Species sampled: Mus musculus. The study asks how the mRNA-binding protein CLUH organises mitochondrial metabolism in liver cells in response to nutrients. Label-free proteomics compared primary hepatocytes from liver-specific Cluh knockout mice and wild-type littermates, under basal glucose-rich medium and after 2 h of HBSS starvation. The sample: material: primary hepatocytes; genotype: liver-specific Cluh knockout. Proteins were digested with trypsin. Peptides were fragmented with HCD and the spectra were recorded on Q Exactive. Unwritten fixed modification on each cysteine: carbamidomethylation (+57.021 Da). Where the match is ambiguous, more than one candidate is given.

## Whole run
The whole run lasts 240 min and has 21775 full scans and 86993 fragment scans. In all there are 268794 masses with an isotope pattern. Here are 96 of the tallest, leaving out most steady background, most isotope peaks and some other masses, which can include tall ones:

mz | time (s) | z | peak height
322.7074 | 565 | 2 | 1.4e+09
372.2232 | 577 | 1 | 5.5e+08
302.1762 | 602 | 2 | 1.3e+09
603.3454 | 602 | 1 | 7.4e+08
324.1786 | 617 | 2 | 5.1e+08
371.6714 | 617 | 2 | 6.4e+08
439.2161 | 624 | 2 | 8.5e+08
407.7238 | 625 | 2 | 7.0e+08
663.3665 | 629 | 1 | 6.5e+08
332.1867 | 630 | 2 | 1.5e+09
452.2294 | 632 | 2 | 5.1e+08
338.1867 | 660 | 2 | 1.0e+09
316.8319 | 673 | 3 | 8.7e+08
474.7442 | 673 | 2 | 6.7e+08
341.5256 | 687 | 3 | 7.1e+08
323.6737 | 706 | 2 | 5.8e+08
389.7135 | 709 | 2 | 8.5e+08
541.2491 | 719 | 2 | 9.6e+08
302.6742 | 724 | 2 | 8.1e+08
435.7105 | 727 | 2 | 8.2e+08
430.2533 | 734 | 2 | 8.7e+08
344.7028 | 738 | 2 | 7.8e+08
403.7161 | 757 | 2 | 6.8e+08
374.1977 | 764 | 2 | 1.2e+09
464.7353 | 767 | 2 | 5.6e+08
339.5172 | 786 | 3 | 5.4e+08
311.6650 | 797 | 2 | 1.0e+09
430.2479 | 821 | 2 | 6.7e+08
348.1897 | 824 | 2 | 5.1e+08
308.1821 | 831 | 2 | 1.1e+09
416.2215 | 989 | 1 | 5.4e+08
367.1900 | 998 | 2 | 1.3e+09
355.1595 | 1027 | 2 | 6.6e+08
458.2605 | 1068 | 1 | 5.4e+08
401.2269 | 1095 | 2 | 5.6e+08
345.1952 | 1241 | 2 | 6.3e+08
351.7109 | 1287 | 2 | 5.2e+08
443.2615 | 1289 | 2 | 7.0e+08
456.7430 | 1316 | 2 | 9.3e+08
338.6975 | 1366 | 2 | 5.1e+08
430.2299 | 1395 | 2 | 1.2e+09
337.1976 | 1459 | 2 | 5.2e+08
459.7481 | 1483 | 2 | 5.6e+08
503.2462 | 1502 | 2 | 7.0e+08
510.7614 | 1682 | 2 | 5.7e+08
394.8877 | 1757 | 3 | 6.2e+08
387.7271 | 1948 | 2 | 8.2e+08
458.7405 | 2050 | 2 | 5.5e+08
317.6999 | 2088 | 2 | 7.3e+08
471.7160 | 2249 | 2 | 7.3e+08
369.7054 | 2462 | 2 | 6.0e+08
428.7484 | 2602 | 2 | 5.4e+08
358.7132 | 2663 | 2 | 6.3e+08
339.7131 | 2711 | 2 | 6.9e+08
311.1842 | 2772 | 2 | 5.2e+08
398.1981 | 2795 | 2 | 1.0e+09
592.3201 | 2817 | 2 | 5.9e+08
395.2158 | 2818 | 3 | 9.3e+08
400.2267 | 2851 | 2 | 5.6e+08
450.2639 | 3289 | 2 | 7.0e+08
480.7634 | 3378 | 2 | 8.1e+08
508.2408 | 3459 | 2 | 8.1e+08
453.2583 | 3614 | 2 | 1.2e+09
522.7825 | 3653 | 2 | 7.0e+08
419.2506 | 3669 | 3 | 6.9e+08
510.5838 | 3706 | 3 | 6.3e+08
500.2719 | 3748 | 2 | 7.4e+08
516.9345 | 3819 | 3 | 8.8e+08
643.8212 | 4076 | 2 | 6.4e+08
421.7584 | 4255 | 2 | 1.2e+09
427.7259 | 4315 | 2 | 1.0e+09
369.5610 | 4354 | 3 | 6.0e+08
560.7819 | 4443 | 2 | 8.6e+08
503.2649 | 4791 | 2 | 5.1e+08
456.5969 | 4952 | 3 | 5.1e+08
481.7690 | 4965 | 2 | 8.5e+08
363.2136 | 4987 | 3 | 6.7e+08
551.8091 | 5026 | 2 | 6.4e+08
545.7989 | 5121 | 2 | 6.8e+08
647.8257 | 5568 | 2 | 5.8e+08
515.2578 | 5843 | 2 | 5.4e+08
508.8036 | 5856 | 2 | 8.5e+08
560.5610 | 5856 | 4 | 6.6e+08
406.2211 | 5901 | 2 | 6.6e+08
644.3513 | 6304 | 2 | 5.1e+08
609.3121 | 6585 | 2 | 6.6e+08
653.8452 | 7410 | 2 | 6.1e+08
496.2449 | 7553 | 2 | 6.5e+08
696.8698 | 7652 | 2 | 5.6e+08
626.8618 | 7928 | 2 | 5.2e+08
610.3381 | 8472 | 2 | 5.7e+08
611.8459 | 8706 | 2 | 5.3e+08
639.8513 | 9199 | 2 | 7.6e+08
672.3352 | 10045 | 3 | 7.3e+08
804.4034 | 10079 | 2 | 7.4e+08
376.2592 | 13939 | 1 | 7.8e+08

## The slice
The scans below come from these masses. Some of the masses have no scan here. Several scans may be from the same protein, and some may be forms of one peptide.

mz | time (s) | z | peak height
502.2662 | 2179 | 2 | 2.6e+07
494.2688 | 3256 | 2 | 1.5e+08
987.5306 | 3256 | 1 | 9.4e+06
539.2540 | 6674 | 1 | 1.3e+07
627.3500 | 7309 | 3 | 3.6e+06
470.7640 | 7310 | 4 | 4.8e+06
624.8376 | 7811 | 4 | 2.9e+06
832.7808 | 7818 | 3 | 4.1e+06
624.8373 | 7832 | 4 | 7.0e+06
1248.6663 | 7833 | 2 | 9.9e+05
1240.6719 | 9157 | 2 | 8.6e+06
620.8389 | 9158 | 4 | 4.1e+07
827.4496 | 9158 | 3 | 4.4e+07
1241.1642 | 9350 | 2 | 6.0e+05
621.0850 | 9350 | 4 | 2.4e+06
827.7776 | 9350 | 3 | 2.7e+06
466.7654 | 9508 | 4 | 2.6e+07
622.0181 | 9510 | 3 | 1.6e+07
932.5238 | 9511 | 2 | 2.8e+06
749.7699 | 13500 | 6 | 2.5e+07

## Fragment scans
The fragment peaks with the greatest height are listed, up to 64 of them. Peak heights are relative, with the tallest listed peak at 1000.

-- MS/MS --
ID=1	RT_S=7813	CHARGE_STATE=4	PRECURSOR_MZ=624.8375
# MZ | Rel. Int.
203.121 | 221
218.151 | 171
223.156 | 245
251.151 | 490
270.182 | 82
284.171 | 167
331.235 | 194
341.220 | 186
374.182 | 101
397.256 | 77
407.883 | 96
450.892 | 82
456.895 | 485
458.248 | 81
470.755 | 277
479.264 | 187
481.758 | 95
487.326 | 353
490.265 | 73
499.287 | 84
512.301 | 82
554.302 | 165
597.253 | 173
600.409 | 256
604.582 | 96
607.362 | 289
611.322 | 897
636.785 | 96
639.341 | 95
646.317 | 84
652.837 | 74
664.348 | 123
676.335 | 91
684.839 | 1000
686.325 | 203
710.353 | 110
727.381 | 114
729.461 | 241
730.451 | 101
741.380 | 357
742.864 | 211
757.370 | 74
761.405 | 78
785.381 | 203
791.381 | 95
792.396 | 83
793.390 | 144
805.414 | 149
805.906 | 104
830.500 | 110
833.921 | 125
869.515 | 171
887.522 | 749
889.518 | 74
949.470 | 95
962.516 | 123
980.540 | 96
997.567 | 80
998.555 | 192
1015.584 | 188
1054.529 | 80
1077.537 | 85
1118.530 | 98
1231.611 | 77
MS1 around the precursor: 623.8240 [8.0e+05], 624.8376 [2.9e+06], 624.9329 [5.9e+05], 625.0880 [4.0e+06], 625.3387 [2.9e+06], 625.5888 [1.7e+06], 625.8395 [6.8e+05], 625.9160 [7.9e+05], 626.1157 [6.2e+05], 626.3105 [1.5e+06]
Ions assigned: 218.151 [y2 +AK], 331.235 [y3 +L], 487.326 [y5 +GV], 600.409 [y6 +I], 830.500 [y8 +TE], 887.522 [y9 +G], 1015.584 [y10 +Q], 251.151 [b2 +HL], 710.353 [b7], 490.265 [b9++ +LR], 554.302 [b10++ +Q], 611.322 [b11++ +N], 407.883 [b11+++], 684.839 [b12++ +M[+15.9949]], 456.895 [b12+++], 741.380 [b13++ +L], 805.414 [b14++ +Q], 833.921 [b15++ +G], 869.515 [y9-H2O], 997.567 [y10-H2O], 998.555 [y10-NH3], 499.287 [y10-H2O++], 962.516 [b9-NH3], 481.758 [b9-NH3++], 223.156 [a2], 270.182 [internal-IGV], 341.220 [internal-GVLA]
Possible sequences:
1. HLSSGDLLRQNM[+15.9949]LQGTEIGVLAK	0.99

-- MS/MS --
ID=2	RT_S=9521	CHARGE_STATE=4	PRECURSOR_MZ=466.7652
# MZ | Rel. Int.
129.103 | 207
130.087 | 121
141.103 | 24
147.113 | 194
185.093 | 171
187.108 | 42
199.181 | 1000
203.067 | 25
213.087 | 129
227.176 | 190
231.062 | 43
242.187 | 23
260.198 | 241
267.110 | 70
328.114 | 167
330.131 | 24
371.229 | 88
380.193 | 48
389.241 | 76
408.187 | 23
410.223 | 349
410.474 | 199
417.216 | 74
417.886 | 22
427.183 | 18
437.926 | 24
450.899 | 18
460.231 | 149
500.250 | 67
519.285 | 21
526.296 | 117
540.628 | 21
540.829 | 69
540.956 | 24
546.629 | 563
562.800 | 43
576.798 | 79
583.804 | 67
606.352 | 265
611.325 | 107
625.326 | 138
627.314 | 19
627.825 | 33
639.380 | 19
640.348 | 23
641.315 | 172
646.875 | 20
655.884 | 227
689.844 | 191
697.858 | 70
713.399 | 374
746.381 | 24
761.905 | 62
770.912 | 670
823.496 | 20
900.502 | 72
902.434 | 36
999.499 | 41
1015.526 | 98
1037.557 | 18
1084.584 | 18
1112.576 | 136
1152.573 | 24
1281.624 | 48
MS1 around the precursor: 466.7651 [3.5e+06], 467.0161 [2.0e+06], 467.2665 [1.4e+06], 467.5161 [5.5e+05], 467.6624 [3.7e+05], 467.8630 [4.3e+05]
Ions assigned: 147.113 [y1 +K], 260.198 [y2 +L], 389.241 [y3 +E], 526.296 [y4 +H], 639.380 [y5 +L], 540.829 [y9++], 606.352 [y10++ +M], 655.884 [y11++ +V], 713.399 [y12++ +D], 770.912 [y13++ +D], 546.629 [y14+++ +P], 410.223 [y14++++], 227.176 [b2 +LI], 129.103 [y1-H2O], 130.087 [y1-NH3], 242.187 [y2-H2O], 371.229 [y3-H2O], 646.875 [y11-H2O++], 761.905 [y13-H2O++], 199.181 [a2], 185.093 [internal-PD-CO], 203.067 [internal-DD-CO], 213.087 [internal-PD], 231.062 [internal-DD], 267.110 [internal-HE], 328.114 [internal-PDD], 330.131 [internal-DDV], 380.193 [internal-LHE], 427.183 [internal-PDDV], 410.474 [y14++++ iso1]
Possible sequences:
1. LIPDDVMTRLALHELK	0.99

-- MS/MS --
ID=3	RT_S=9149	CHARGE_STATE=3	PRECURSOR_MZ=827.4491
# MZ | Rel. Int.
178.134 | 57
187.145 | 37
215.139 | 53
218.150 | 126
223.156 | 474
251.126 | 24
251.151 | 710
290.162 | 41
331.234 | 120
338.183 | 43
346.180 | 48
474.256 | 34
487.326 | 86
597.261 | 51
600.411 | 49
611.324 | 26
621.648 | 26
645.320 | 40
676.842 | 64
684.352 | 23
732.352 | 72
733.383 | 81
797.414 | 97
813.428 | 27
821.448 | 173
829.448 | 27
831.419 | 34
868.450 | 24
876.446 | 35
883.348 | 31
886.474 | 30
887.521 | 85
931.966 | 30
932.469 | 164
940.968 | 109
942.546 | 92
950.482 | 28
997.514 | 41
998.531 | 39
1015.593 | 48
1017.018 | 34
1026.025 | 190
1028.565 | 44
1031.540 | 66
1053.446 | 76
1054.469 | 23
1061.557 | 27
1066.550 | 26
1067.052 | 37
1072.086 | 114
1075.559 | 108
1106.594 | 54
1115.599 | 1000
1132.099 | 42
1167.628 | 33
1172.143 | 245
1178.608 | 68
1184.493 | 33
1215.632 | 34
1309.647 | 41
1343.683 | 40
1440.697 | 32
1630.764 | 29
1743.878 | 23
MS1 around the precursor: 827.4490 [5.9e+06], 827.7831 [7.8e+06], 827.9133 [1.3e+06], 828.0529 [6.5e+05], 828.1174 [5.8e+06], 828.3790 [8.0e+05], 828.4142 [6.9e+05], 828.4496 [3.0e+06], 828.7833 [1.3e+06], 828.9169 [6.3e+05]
Relative to scan 1, the neutral mass is about 16.00 Da lighter. The peaks in common include that scan's b2, b11++, y2, y3, y5, y6, y9 and y10. Shifted by that mass, divided by the ion's charge: scan 1's b12++ to 676.842, b13++ to 733.383, b14++ to 797.414.
Ions assigned: 218.150 [y2 +AK], 331.234 [y3 +L], 487.326 [y5 +GV], 600.411 [y6 +I], 887.521 [y9 +GTE], 1015.593 [y10 +Q], 829.448 [y15++], 942.546 [y17++ +LL], 1028.565 [y19++ +GD], 1072.086 [y20++ +S], 1115.599 [y21++ +S], 1172.143 [y22++ +L], 251.151 [b2 +HL], 338.183 [b3 +S], 597.261 [b6 +SGD], 611.324 [b11++], 676.842 [b12++ +M], 733.383 [b13++ +L], 797.414 [b14++ +Q], 876.446 [b16++ +GT], 940.968 [b17++ +E], 997.514 [b18++ +I], 1026.025 [b19++ +G], 1075.559 [b20++ +V], 1132.099 [b21++ +L], 1167.628 [b22++ +A], 1106.594 [y21-H2O++], 931.966 [b17-H2O++], 1017.018 [b19-H2O++], 1066.550 [b20-H2O++], 1067.052 [b20-NH3++], 223.156 [a2], 821.448 [parent-H2O+++]
Possible sequences:
1. HLSSGDLLRQNMLQGTEIGVLAK	0.99
Another precursor seems to contribute: TLMMFVTVSGNPTEK (2+, m/z 827.91): 215.139 [b2], 346.180 [b3], 474.256 [y4], 645.320 [y6], 732.352 [y7], 831.419 [y8], 932.469 [y9], 1031.540 [y10], 1178.608 [y11], 1309.647 [y12], 1440.697 [y13]

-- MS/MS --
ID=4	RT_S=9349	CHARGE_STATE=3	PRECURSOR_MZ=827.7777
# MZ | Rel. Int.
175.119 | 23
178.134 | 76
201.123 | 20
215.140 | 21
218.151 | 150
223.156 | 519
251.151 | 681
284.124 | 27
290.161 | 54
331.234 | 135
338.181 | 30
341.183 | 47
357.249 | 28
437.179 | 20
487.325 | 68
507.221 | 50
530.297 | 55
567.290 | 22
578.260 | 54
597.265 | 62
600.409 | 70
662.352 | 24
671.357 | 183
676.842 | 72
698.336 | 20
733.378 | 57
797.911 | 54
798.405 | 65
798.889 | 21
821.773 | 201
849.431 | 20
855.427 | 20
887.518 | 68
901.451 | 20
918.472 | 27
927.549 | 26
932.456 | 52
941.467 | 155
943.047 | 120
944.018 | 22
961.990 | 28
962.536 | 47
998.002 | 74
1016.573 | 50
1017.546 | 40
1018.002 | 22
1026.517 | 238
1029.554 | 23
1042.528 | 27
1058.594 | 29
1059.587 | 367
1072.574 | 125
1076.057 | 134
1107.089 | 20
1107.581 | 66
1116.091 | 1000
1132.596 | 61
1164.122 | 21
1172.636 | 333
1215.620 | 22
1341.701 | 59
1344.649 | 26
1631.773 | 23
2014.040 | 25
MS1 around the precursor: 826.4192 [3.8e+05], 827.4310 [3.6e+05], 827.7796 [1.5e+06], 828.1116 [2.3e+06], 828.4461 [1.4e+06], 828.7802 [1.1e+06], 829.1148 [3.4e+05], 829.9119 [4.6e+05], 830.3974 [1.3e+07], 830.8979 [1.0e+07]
Against scan 3, this peptide measures about 0.99 Da heavier. Recurring here: scan 3's b6, b12++, b13++, y2, y3, y5, y6 and y9. Shifted by that mass, divided by the ion's charge: scan 3's b14++ to 797.911, b17++ to 941.467, b18++ to 998.002, b19++ to 1026.517, b20++ to 1076.057.
Ions assigned: 218.151 [y2 +AK], 331.234 [y3 +L], 487.325 [y5 +GV], 600.409 [y6 +I], 887.518 [y9 +GTE], 1016.573 [y10 +Q[+0.9840]], 943.047 [y17++], 1072.574 [y20++ +SGD], 1116.091 [y21++ +S], 1172.636 [y22++ +L], 251.151 [b2 +HL], 338.181 [b3 +S], 597.265 [b6 +SGD], 1107.581 [b10], 676.842 [b12++ +NM], 733.378 [b13++ +L], 797.911 [b14++ +Q[+0.9840]], 941.467 [b17++ +GTE], 998.002 [b18++ +I], 1026.517 [b19++ +G], 1076.057 [b20++ +V], 1132.596 [b21++ +L], 201.123 [y2-NH3], 1107.089 [y21-H2O++], 1164.122 [y22-NH3++], 932.456 [b17-H2O++], 1018.002 [b19-NH3++], 223.156 [a2], 821.773 [parent-H2O+++]
Possible sequences:
1. HLSSGDLLRQNMLQ[+0.9840]GTEIGVLAK	0.99

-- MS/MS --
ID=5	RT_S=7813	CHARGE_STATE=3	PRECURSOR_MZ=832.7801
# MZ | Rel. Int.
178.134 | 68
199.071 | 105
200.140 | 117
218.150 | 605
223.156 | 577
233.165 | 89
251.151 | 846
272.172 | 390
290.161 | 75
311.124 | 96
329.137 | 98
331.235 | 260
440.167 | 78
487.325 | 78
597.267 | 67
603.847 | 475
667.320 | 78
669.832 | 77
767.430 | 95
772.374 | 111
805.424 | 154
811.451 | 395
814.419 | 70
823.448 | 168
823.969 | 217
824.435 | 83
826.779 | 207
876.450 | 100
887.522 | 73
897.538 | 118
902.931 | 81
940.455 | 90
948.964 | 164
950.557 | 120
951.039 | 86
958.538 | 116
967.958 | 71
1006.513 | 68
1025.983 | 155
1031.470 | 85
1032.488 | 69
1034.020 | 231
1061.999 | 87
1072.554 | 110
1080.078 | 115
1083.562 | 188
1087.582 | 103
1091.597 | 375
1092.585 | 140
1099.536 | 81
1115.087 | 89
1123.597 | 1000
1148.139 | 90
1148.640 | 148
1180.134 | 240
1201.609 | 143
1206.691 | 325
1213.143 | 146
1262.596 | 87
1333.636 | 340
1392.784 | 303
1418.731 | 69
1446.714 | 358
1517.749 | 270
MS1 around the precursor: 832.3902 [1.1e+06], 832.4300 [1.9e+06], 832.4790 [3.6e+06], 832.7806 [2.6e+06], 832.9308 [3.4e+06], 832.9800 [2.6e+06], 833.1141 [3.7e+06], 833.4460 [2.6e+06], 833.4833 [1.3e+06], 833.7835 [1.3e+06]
The same neutral mass as scan 1, in a different charge state and at about the same time. Recurring here: scan 1's b2, y2, y3, y5 and y9.
Ions assigned: 218.150 [y2 +AK], 331.235 [y3 +L], 487.325 [y5 +GV], 887.522 [y9], 1080.078 [y20++], 1123.597 [y21++ +S], 1180.134 [y22++ +L], 251.151 [b2 +HL], 597.267 [b6], 948.964 [b17++], 1034.020 [b19++ +IG], 1083.562 [b20++ +V], 200.140 [y2-H2O], 1091.597 [y21-CH4SO++], 1115.087 [y21-NH3++], 1148.139 [y22-CH4SO++], 940.455 [b17-NH3++], 223.156 [a2], 811.451 [parent-CH4SO+++], 826.779 [parent-H2O+++], 1148.640 [y22-CH4SO++ iso1]
Possible sequences:
1. HLSSGDLLRQNM[+15.9949]LQGTEIGVLAK	0.90

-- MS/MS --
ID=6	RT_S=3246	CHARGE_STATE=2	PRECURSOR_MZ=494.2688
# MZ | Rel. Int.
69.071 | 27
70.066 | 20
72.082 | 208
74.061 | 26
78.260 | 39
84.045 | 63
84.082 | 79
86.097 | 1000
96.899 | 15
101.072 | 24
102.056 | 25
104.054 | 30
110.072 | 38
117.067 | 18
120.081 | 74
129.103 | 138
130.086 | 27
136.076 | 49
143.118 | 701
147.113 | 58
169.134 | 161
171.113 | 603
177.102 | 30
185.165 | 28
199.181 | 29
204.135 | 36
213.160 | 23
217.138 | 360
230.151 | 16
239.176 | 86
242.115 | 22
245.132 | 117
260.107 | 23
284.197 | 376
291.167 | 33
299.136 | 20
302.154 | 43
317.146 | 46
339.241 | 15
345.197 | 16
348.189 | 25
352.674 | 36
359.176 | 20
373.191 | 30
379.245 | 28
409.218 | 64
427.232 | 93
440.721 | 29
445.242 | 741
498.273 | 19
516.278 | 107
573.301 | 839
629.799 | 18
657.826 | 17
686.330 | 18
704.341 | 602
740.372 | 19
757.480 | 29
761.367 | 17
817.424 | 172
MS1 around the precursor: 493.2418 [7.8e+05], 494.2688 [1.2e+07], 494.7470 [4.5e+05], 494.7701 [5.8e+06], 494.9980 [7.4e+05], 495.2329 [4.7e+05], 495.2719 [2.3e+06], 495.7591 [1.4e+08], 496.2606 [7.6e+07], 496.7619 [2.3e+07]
Ions assigned: 147.113 [y1 +K], 204.135 [y2 +G], 291.167 [y3 +S], 348.189 [y4 +G], 445.242 [y5 +P], 516.278 [y6 +A], 573.301 [y7 +G], 704.341 [y8 +M], 352.674 [y8++], 817.424 [y9 +I], 409.218 [y9++], 171.113 [b2 +AV], 284.197 [b3 +I], 129.103 [y1-H2O], 130.086 [y1-NH3], 427.232 [y5-H2O], 498.273 [y6-H2O], 686.330 [y8-H2O], 143.118 [a2], 185.165 [internal-VI-CO], 213.160 [internal-VI], 217.138 [internal-IM-CO], 242.115 [internal-PGS], 245.132 [internal-IM], 260.107 [internal-MGA], 299.136 [internal-PGSG], 302.154 [internal-IMG], 373.191 [internal-IMGA], 70.066 [imm. P], 72.082 [imm. V], 84.082 [imm. K-NH3], 86.097 [imm. L/I], 104.054 [imm. M]
Possible sequences:
1. AVIMGAPGSGK	0.99

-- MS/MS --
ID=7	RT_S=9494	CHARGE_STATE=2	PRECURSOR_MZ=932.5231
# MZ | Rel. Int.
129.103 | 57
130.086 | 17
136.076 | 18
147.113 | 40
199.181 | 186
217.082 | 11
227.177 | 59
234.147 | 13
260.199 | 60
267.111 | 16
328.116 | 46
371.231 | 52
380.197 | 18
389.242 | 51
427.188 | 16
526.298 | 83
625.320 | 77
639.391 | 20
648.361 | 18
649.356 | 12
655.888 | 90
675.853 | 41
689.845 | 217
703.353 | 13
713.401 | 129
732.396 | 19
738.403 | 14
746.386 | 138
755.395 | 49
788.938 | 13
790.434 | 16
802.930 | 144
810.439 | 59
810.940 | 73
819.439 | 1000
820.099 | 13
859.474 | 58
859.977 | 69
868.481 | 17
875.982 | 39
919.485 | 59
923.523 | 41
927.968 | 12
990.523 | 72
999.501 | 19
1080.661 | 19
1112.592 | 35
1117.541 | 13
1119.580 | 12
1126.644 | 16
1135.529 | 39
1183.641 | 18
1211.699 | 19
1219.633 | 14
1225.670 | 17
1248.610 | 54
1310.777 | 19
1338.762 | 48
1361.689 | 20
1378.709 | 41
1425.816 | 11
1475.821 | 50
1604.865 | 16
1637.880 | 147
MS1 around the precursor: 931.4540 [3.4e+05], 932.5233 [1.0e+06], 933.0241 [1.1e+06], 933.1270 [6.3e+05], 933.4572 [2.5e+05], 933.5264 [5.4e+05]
The same neutral mass as scan 2, at another charge and at about the same time. Shared peaks include scan 2's b2, y1, y2, y3, y4, y5, y11++ and y12++.
Ions assigned: 147.113 [y1 +K], 260.199 [y2 +L], 389.242 [y3 +E], 526.298 [y4 +H], 639.391 [y5 +L], 1080.661 [y9], 1211.699 [y10 +M], 1310.777 [y11 +V], 655.888 [y11++], 1425.816 [y12 +D], 713.401 [y12++], 1637.880 [y14 +PD], 819.439 [y14++], 875.982 [y15++ +I], 227.177 [b2 +LI], 1225.670 [b11], 1338.762 [b12 +L], 1475.821 [b13 +H], 738.403 [b13++], 1604.865 [b14 +E], 802.930 [b14++], 859.474 [b15++ +L], 129.103 [y1-H2O], 130.086 [y1-NH3], 371.231 [y3-H2O], 810.439 [y14-H2O++], 810.940 [y14-NH3++], 199.181 [a2], 923.523 [parent-H2O++], 267.111 [internal-HE], 328.116 [internal-PDD], 380.197 [internal-LHE], 427.188 [internal-PDDV], 859.977 [b15++ iso1]
Possible sequences:
1. LIPDDVMTRLALHELK	0.99
Another precursor seems to contribute: LLQDYHDSYLLSETQAEAAAETLSK (3+, m/z 932.79): 234.147 [y2], 648.361 [y6], 790.434 [y8], 919.485 [y9], 990.523 [y10], 1361.689 [b11]

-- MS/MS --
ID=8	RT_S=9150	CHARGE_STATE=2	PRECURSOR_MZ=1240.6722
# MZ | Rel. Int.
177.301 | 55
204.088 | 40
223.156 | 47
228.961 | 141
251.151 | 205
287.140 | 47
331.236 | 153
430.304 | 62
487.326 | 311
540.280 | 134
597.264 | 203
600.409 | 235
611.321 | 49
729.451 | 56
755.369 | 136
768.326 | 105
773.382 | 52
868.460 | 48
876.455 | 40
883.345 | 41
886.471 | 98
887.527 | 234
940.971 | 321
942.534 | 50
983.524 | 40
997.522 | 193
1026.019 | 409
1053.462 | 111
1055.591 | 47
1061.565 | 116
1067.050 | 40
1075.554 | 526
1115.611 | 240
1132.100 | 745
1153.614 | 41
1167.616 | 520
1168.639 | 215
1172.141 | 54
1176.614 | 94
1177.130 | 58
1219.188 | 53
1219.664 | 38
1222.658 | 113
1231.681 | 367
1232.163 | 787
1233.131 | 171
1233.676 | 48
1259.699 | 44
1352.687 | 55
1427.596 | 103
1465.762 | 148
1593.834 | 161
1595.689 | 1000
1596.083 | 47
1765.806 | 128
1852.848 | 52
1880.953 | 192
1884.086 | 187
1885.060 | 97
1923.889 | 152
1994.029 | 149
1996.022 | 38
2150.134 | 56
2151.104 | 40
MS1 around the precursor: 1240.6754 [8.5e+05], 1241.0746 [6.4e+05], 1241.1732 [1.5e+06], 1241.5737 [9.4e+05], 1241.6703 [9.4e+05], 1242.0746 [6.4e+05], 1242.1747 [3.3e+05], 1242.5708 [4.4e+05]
Same neutral mass as scan 3, at another charge and at about the same time. Shared peaks include that scan's b22++, y3, y5, y6, y9, y17++, y21++ and y22++.
Ions assigned: 331.236 [y3 +LAK], 430.304 [y4 +V], 487.326 [y5 +G], 600.409 [y6 +I], 729.451 [y7 +E], 887.527 [y9 +GT], 1259.699 [y12 +MLQ], 1884.086 [y17], 942.534 [y17++], 1115.611 [y21++], 1172.141 [y22++ +L], 251.151 [b2 +HL], 597.264 [b6], 611.321 [b11++], 1352.687 [b12 +M], 1465.762 [b13 +L], 1593.834 [b14 +Q], 876.455 [b16++ +GT], 1880.953 [b17 +E], 940.971 [b17++], 1994.029 [b18 +I], 997.522 [b18++], 1026.019 [b19++ +G], 2150.134 [b20 +V], 1075.554 [b20++], 1132.100 [b21++ +L], 1167.616 [b22++ +A], 1067.050 [b20-NH3++], 223.156 [a2], 1231.681 [parent-H2O++], 1232.163 [parent-NH3++]
Possible sequences:
1. HLSSGDLLRQNMLQGTEIGVLAK	0.99

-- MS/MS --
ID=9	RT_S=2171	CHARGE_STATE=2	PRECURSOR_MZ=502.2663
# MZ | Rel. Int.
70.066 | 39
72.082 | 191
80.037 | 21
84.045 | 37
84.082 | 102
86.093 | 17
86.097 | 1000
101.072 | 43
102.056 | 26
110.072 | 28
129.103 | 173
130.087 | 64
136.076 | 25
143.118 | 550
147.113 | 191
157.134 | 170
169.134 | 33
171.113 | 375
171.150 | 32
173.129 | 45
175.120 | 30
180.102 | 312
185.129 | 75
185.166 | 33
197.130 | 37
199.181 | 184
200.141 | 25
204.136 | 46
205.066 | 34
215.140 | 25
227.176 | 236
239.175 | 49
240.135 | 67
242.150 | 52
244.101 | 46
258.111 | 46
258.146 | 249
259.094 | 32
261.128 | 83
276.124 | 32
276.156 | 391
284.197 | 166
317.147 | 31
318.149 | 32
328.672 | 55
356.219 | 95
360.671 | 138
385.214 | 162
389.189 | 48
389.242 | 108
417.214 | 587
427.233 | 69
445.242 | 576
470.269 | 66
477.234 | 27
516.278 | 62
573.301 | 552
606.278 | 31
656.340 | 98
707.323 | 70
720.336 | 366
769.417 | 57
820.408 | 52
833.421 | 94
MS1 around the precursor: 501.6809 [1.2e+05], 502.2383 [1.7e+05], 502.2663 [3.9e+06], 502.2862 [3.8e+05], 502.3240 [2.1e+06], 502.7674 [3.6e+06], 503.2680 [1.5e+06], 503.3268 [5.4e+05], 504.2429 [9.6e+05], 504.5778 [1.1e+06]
Against scan 6, the neutral mass is about 16.00 Da heavier. Recurring here: scan 6's b2, b3, y1, y2, y5, y6 and y7. Shifted by that mass, divided by the ion's charge: that scan's y8 to 720.336, y8++ to 360.671, y9 to 833.421, y9++ to 417.214.
Ions assigned: 147.113 [y1 +K], 204.136 [y2 +G], 445.242 [y5 +PGS], 516.278 [y6 +A], 573.301 [y7 +G], 720.336 [y8 +M[+15.9949]], 360.671 [y8++], 833.421 [y9 +I], 417.214 [y9++], 171.113 [b2 +AV], 284.197 [b3 +I], 656.340 [b7], 129.103 [y1-H2O], 130.087 [y1-NH3], 427.233 [y5-H2O], 328.672 [y8-CH4SO++], 769.417 [y9-CH4SO], 385.214 [y9-CH4SO++], 143.118 [a2], 470.269 [parent-CH4SO++], 205.066 [internal-M[+15.9949]G], 261.128 [internal-IM[+15.9949]], 318.149 [internal-IM[+15.9949]G], 389.189 [internal-IM[+15.9949]GA], 70.066 [imm. P], 72.082 [imm. V], 84.082 [imm. K-NH3], 86.097 [imm. L/I]
Possible sequences:
1. AVIM[+15.9949]GAPGSGK	0.99

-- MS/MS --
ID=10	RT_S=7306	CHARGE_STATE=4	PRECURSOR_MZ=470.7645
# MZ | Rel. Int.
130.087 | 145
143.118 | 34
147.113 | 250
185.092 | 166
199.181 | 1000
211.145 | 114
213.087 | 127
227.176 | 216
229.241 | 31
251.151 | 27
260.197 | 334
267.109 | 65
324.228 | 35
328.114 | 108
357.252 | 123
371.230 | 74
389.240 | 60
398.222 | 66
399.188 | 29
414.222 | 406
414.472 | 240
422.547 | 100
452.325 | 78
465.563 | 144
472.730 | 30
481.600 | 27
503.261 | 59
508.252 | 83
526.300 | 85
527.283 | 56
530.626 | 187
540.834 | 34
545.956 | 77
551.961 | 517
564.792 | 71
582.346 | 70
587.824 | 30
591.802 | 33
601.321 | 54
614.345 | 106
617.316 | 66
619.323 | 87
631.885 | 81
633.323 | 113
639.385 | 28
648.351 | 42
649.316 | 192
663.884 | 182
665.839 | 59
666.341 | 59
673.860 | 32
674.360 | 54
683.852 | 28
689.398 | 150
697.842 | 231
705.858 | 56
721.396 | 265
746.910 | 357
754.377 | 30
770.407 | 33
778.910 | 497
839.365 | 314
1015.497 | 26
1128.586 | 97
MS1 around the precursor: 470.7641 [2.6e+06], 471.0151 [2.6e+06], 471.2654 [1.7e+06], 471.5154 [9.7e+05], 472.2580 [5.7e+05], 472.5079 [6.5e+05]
Against scan 2, the neutral mass is about 16.00 Da heavier. Shared peaks include that scan's b2, y1, y2, y3, y4, y5 and y9++. Shifted by that mass, divided by the ion's charge: scan 2's y10++ to 614.345, y11++ to 663.884, y12++ to 721.396, y13++ to 778.910, y14+++ to 551.961.
Ions assigned: 147.113 [y1 +K], 260.197 [y2 +L], 389.240 [y3 +E], 526.300 [y4 +H], 639.385 [y5 +L], 540.834 [y9++], 614.345 [y10++ +M[+15.9949]], 663.884 [y11++ +V], 721.396 [y12++ +D], 778.910 [y13++ +D], 551.961 [y14+++ +P], 414.222 [y14++++], 227.176 [b2 +LI], 324.228 [b3 +P], 130.087 [y1-NH3], 371.230 [y3-H2O], 582.346 [y10-CH4SO++], 631.885 [y11-CH4SO++], 689.398 [y12-CH4SO++], 746.910 [y13-CH4SO++], 199.181 [a2], 185.092 [internal-PD-CO], 211.145 [internal-IP], 213.087 [internal-PD], 251.151 [internal-LH], 267.109 [internal-HE], 328.114 [internal-PDD], 414.472 [y14++++ iso1]
Possible sequences:
1. LIPDDVM[+15.9949]TRLALHELK	0.99

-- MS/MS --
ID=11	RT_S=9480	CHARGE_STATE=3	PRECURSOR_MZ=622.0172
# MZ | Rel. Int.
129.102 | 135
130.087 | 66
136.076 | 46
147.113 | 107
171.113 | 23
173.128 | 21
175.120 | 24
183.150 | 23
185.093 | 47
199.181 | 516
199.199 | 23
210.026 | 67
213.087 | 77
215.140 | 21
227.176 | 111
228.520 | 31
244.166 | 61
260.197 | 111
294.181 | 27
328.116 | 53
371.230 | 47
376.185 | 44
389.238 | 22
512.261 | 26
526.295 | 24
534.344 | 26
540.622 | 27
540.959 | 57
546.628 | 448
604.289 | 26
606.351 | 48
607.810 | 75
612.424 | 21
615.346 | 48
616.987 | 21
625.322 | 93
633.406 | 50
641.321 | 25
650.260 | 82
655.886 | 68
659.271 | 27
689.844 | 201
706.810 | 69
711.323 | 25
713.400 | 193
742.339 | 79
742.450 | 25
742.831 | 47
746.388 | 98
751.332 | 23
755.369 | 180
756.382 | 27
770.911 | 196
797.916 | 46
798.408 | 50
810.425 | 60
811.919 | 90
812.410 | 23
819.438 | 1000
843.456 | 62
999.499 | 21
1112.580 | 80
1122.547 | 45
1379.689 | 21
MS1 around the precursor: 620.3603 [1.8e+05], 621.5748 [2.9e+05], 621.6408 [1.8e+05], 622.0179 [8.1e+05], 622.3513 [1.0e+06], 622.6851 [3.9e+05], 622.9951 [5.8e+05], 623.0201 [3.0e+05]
Same neutral mass as scan 7, in a different charge state and at about the same time. Recurring here: scan 7's b2, y1, y2, y3, y4, y11++, y12++ and y14++.
Ions assigned: 147.113 [y1 +K], 260.197 [y2 +L], 389.238 [y3 +E], 526.295 [y4 +H], 606.351 [y10++], 655.886 [y11++ +V], 713.400 [y12++ +D], 770.911 [y13++ +D], 819.438 [y14++ +P], 546.628 [y14+++], 227.176 [b2 +LI], 129.102 [y1-H2O], 130.087 [y1-NH3], 371.230 [y3-H2O], 199.181 [a2], 185.093 [internal-PD-CO], 213.087 [internal-PD], 328.116 [internal-PDD], 659.271 [internal-PDDVMT]
Possible sequences:
1. LIPDDVMTRLALHELK	0.99

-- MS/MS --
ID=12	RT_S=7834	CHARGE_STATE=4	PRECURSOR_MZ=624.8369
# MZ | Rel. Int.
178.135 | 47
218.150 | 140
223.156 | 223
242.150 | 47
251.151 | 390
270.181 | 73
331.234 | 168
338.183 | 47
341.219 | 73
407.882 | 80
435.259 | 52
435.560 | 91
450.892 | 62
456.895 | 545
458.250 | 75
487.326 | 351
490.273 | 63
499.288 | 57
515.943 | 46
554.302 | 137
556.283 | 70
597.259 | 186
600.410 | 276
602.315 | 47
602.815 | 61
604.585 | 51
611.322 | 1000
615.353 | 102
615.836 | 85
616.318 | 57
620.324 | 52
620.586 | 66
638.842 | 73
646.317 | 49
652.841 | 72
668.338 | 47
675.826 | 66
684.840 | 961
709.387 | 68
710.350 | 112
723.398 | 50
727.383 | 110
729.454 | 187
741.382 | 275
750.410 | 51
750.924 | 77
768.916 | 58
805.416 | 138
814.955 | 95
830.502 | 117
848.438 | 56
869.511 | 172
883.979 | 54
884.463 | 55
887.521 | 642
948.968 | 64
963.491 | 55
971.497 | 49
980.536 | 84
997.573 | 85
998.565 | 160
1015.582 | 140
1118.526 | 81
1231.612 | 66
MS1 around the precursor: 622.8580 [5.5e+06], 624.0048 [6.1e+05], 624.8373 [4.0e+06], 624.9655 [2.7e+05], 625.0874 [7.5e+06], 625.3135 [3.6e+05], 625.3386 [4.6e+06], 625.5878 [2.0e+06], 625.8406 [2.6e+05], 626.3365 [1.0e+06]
The same neutral mass as scan 5, at another charge and at about the same time. Recurring here: that scan's b2, b6, b17++, y2, y3, y5 and y9.
Ions assigned: 218.150 [y2 +AK], 331.234 [y3 +L], 487.326 [y5 +GV], 600.410 [y6 +I], 729.454 [y7 +E], 830.502 [y8 +T], 887.521 [y9 +G], 1015.582 [y10 +Q], 251.151 [b2 +HL], 338.183 [b3 +S], 597.259 [b6 +SGD], 710.350 [b7 +L], 490.273 [b9++ +LR], 554.302 [b10++ +Q], 611.322 [b11++ +N], 407.882 [b11+++], 684.840 [b12++ +M[+15.9949]], 456.895 [b12+++], 741.382 [b13++ +L], 805.416 [b14++ +Q], 556.283 [b15+++ +G], 948.968 [b17++ +TE], 869.511 [y9-H2O], 435.259 [y9-H2O++], 997.573 [y10-H2O], 499.288 [y10-H2O++], 602.315 [b11-H2O++], 602.815 [b11-NH3++], 223.156 [a2], 620.586 [parent-NH3++++], 242.150 [internal-LQ], 270.181 [internal-IGV], 341.219 [internal-GVLA]
Possible sequences:
1. HLSSGDLLRQNM[+15.9949]LQGTEIGVLAK	0.99

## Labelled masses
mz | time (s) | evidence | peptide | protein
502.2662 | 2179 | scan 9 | AVIM[+15.9949]GAPGSGK | Ak3
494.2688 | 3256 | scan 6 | AVIMGAPGSGK | Ak3
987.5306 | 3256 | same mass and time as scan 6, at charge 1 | AVIMGAPGSGK | Ak3
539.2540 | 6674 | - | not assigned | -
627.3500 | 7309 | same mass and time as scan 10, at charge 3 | LIPDDVM[+15.9949]TRLALHELK | Ak3
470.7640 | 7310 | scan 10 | LIPDDVM[+15.9949]TRLALHELK | Ak3
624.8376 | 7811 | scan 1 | HLSSGDLLRQNM[+15.9949]LQGTEIGVLAK | Ak3
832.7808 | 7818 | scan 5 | HLSSGDLLRQNM[+15.9949]LQGTEIGVLAK | Ak3
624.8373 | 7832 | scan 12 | HLSSGDLLRQNM[+15.9949]LQGTEIGVLAK | Ak3
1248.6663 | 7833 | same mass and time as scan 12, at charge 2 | HLSSGDLLRQNM[+15.9949]LQGTEIGVLAK | Ak3
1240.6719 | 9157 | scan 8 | HLSSGDLLRQNMLQGTEIGVLAK | Ak3
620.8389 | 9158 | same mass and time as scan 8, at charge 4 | HLSSGDLLRQNMLQGTEIGVLAK | Ak3
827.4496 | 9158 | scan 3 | HLSSGDLLRQNMLQGTEIGVLAK | Ak3
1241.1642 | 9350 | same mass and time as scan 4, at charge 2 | HLSSGDLLRQNMLQ[+0.9840]GTEIGVLAK | Ak3
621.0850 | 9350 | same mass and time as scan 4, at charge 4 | HLSSGDLLRQNMLQ[+0.9840]GTEIGVLAK | Ak3
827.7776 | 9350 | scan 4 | HLSSGDLLRQNMLQ[+0.9840]GTEIGVLAK | Ak3
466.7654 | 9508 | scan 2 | LIPDDVMTRLALHELK | Ak3
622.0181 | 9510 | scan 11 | LIPDDVMTRLALHELK | Ak3
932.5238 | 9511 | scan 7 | LIPDDVMTRLALHELK | Ak3
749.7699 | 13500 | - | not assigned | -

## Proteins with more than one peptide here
- Scans 1, 2, 3, 4, 5, 6, 7, 8, 9, 10, 11 and 12: 3 peptides of GTP:AMP phosphotransferase AK3, mitochondrial (Ak3, Q9WTP7). These scans cover residues 10-20, 35-57 and 65-80 of its 227 residues.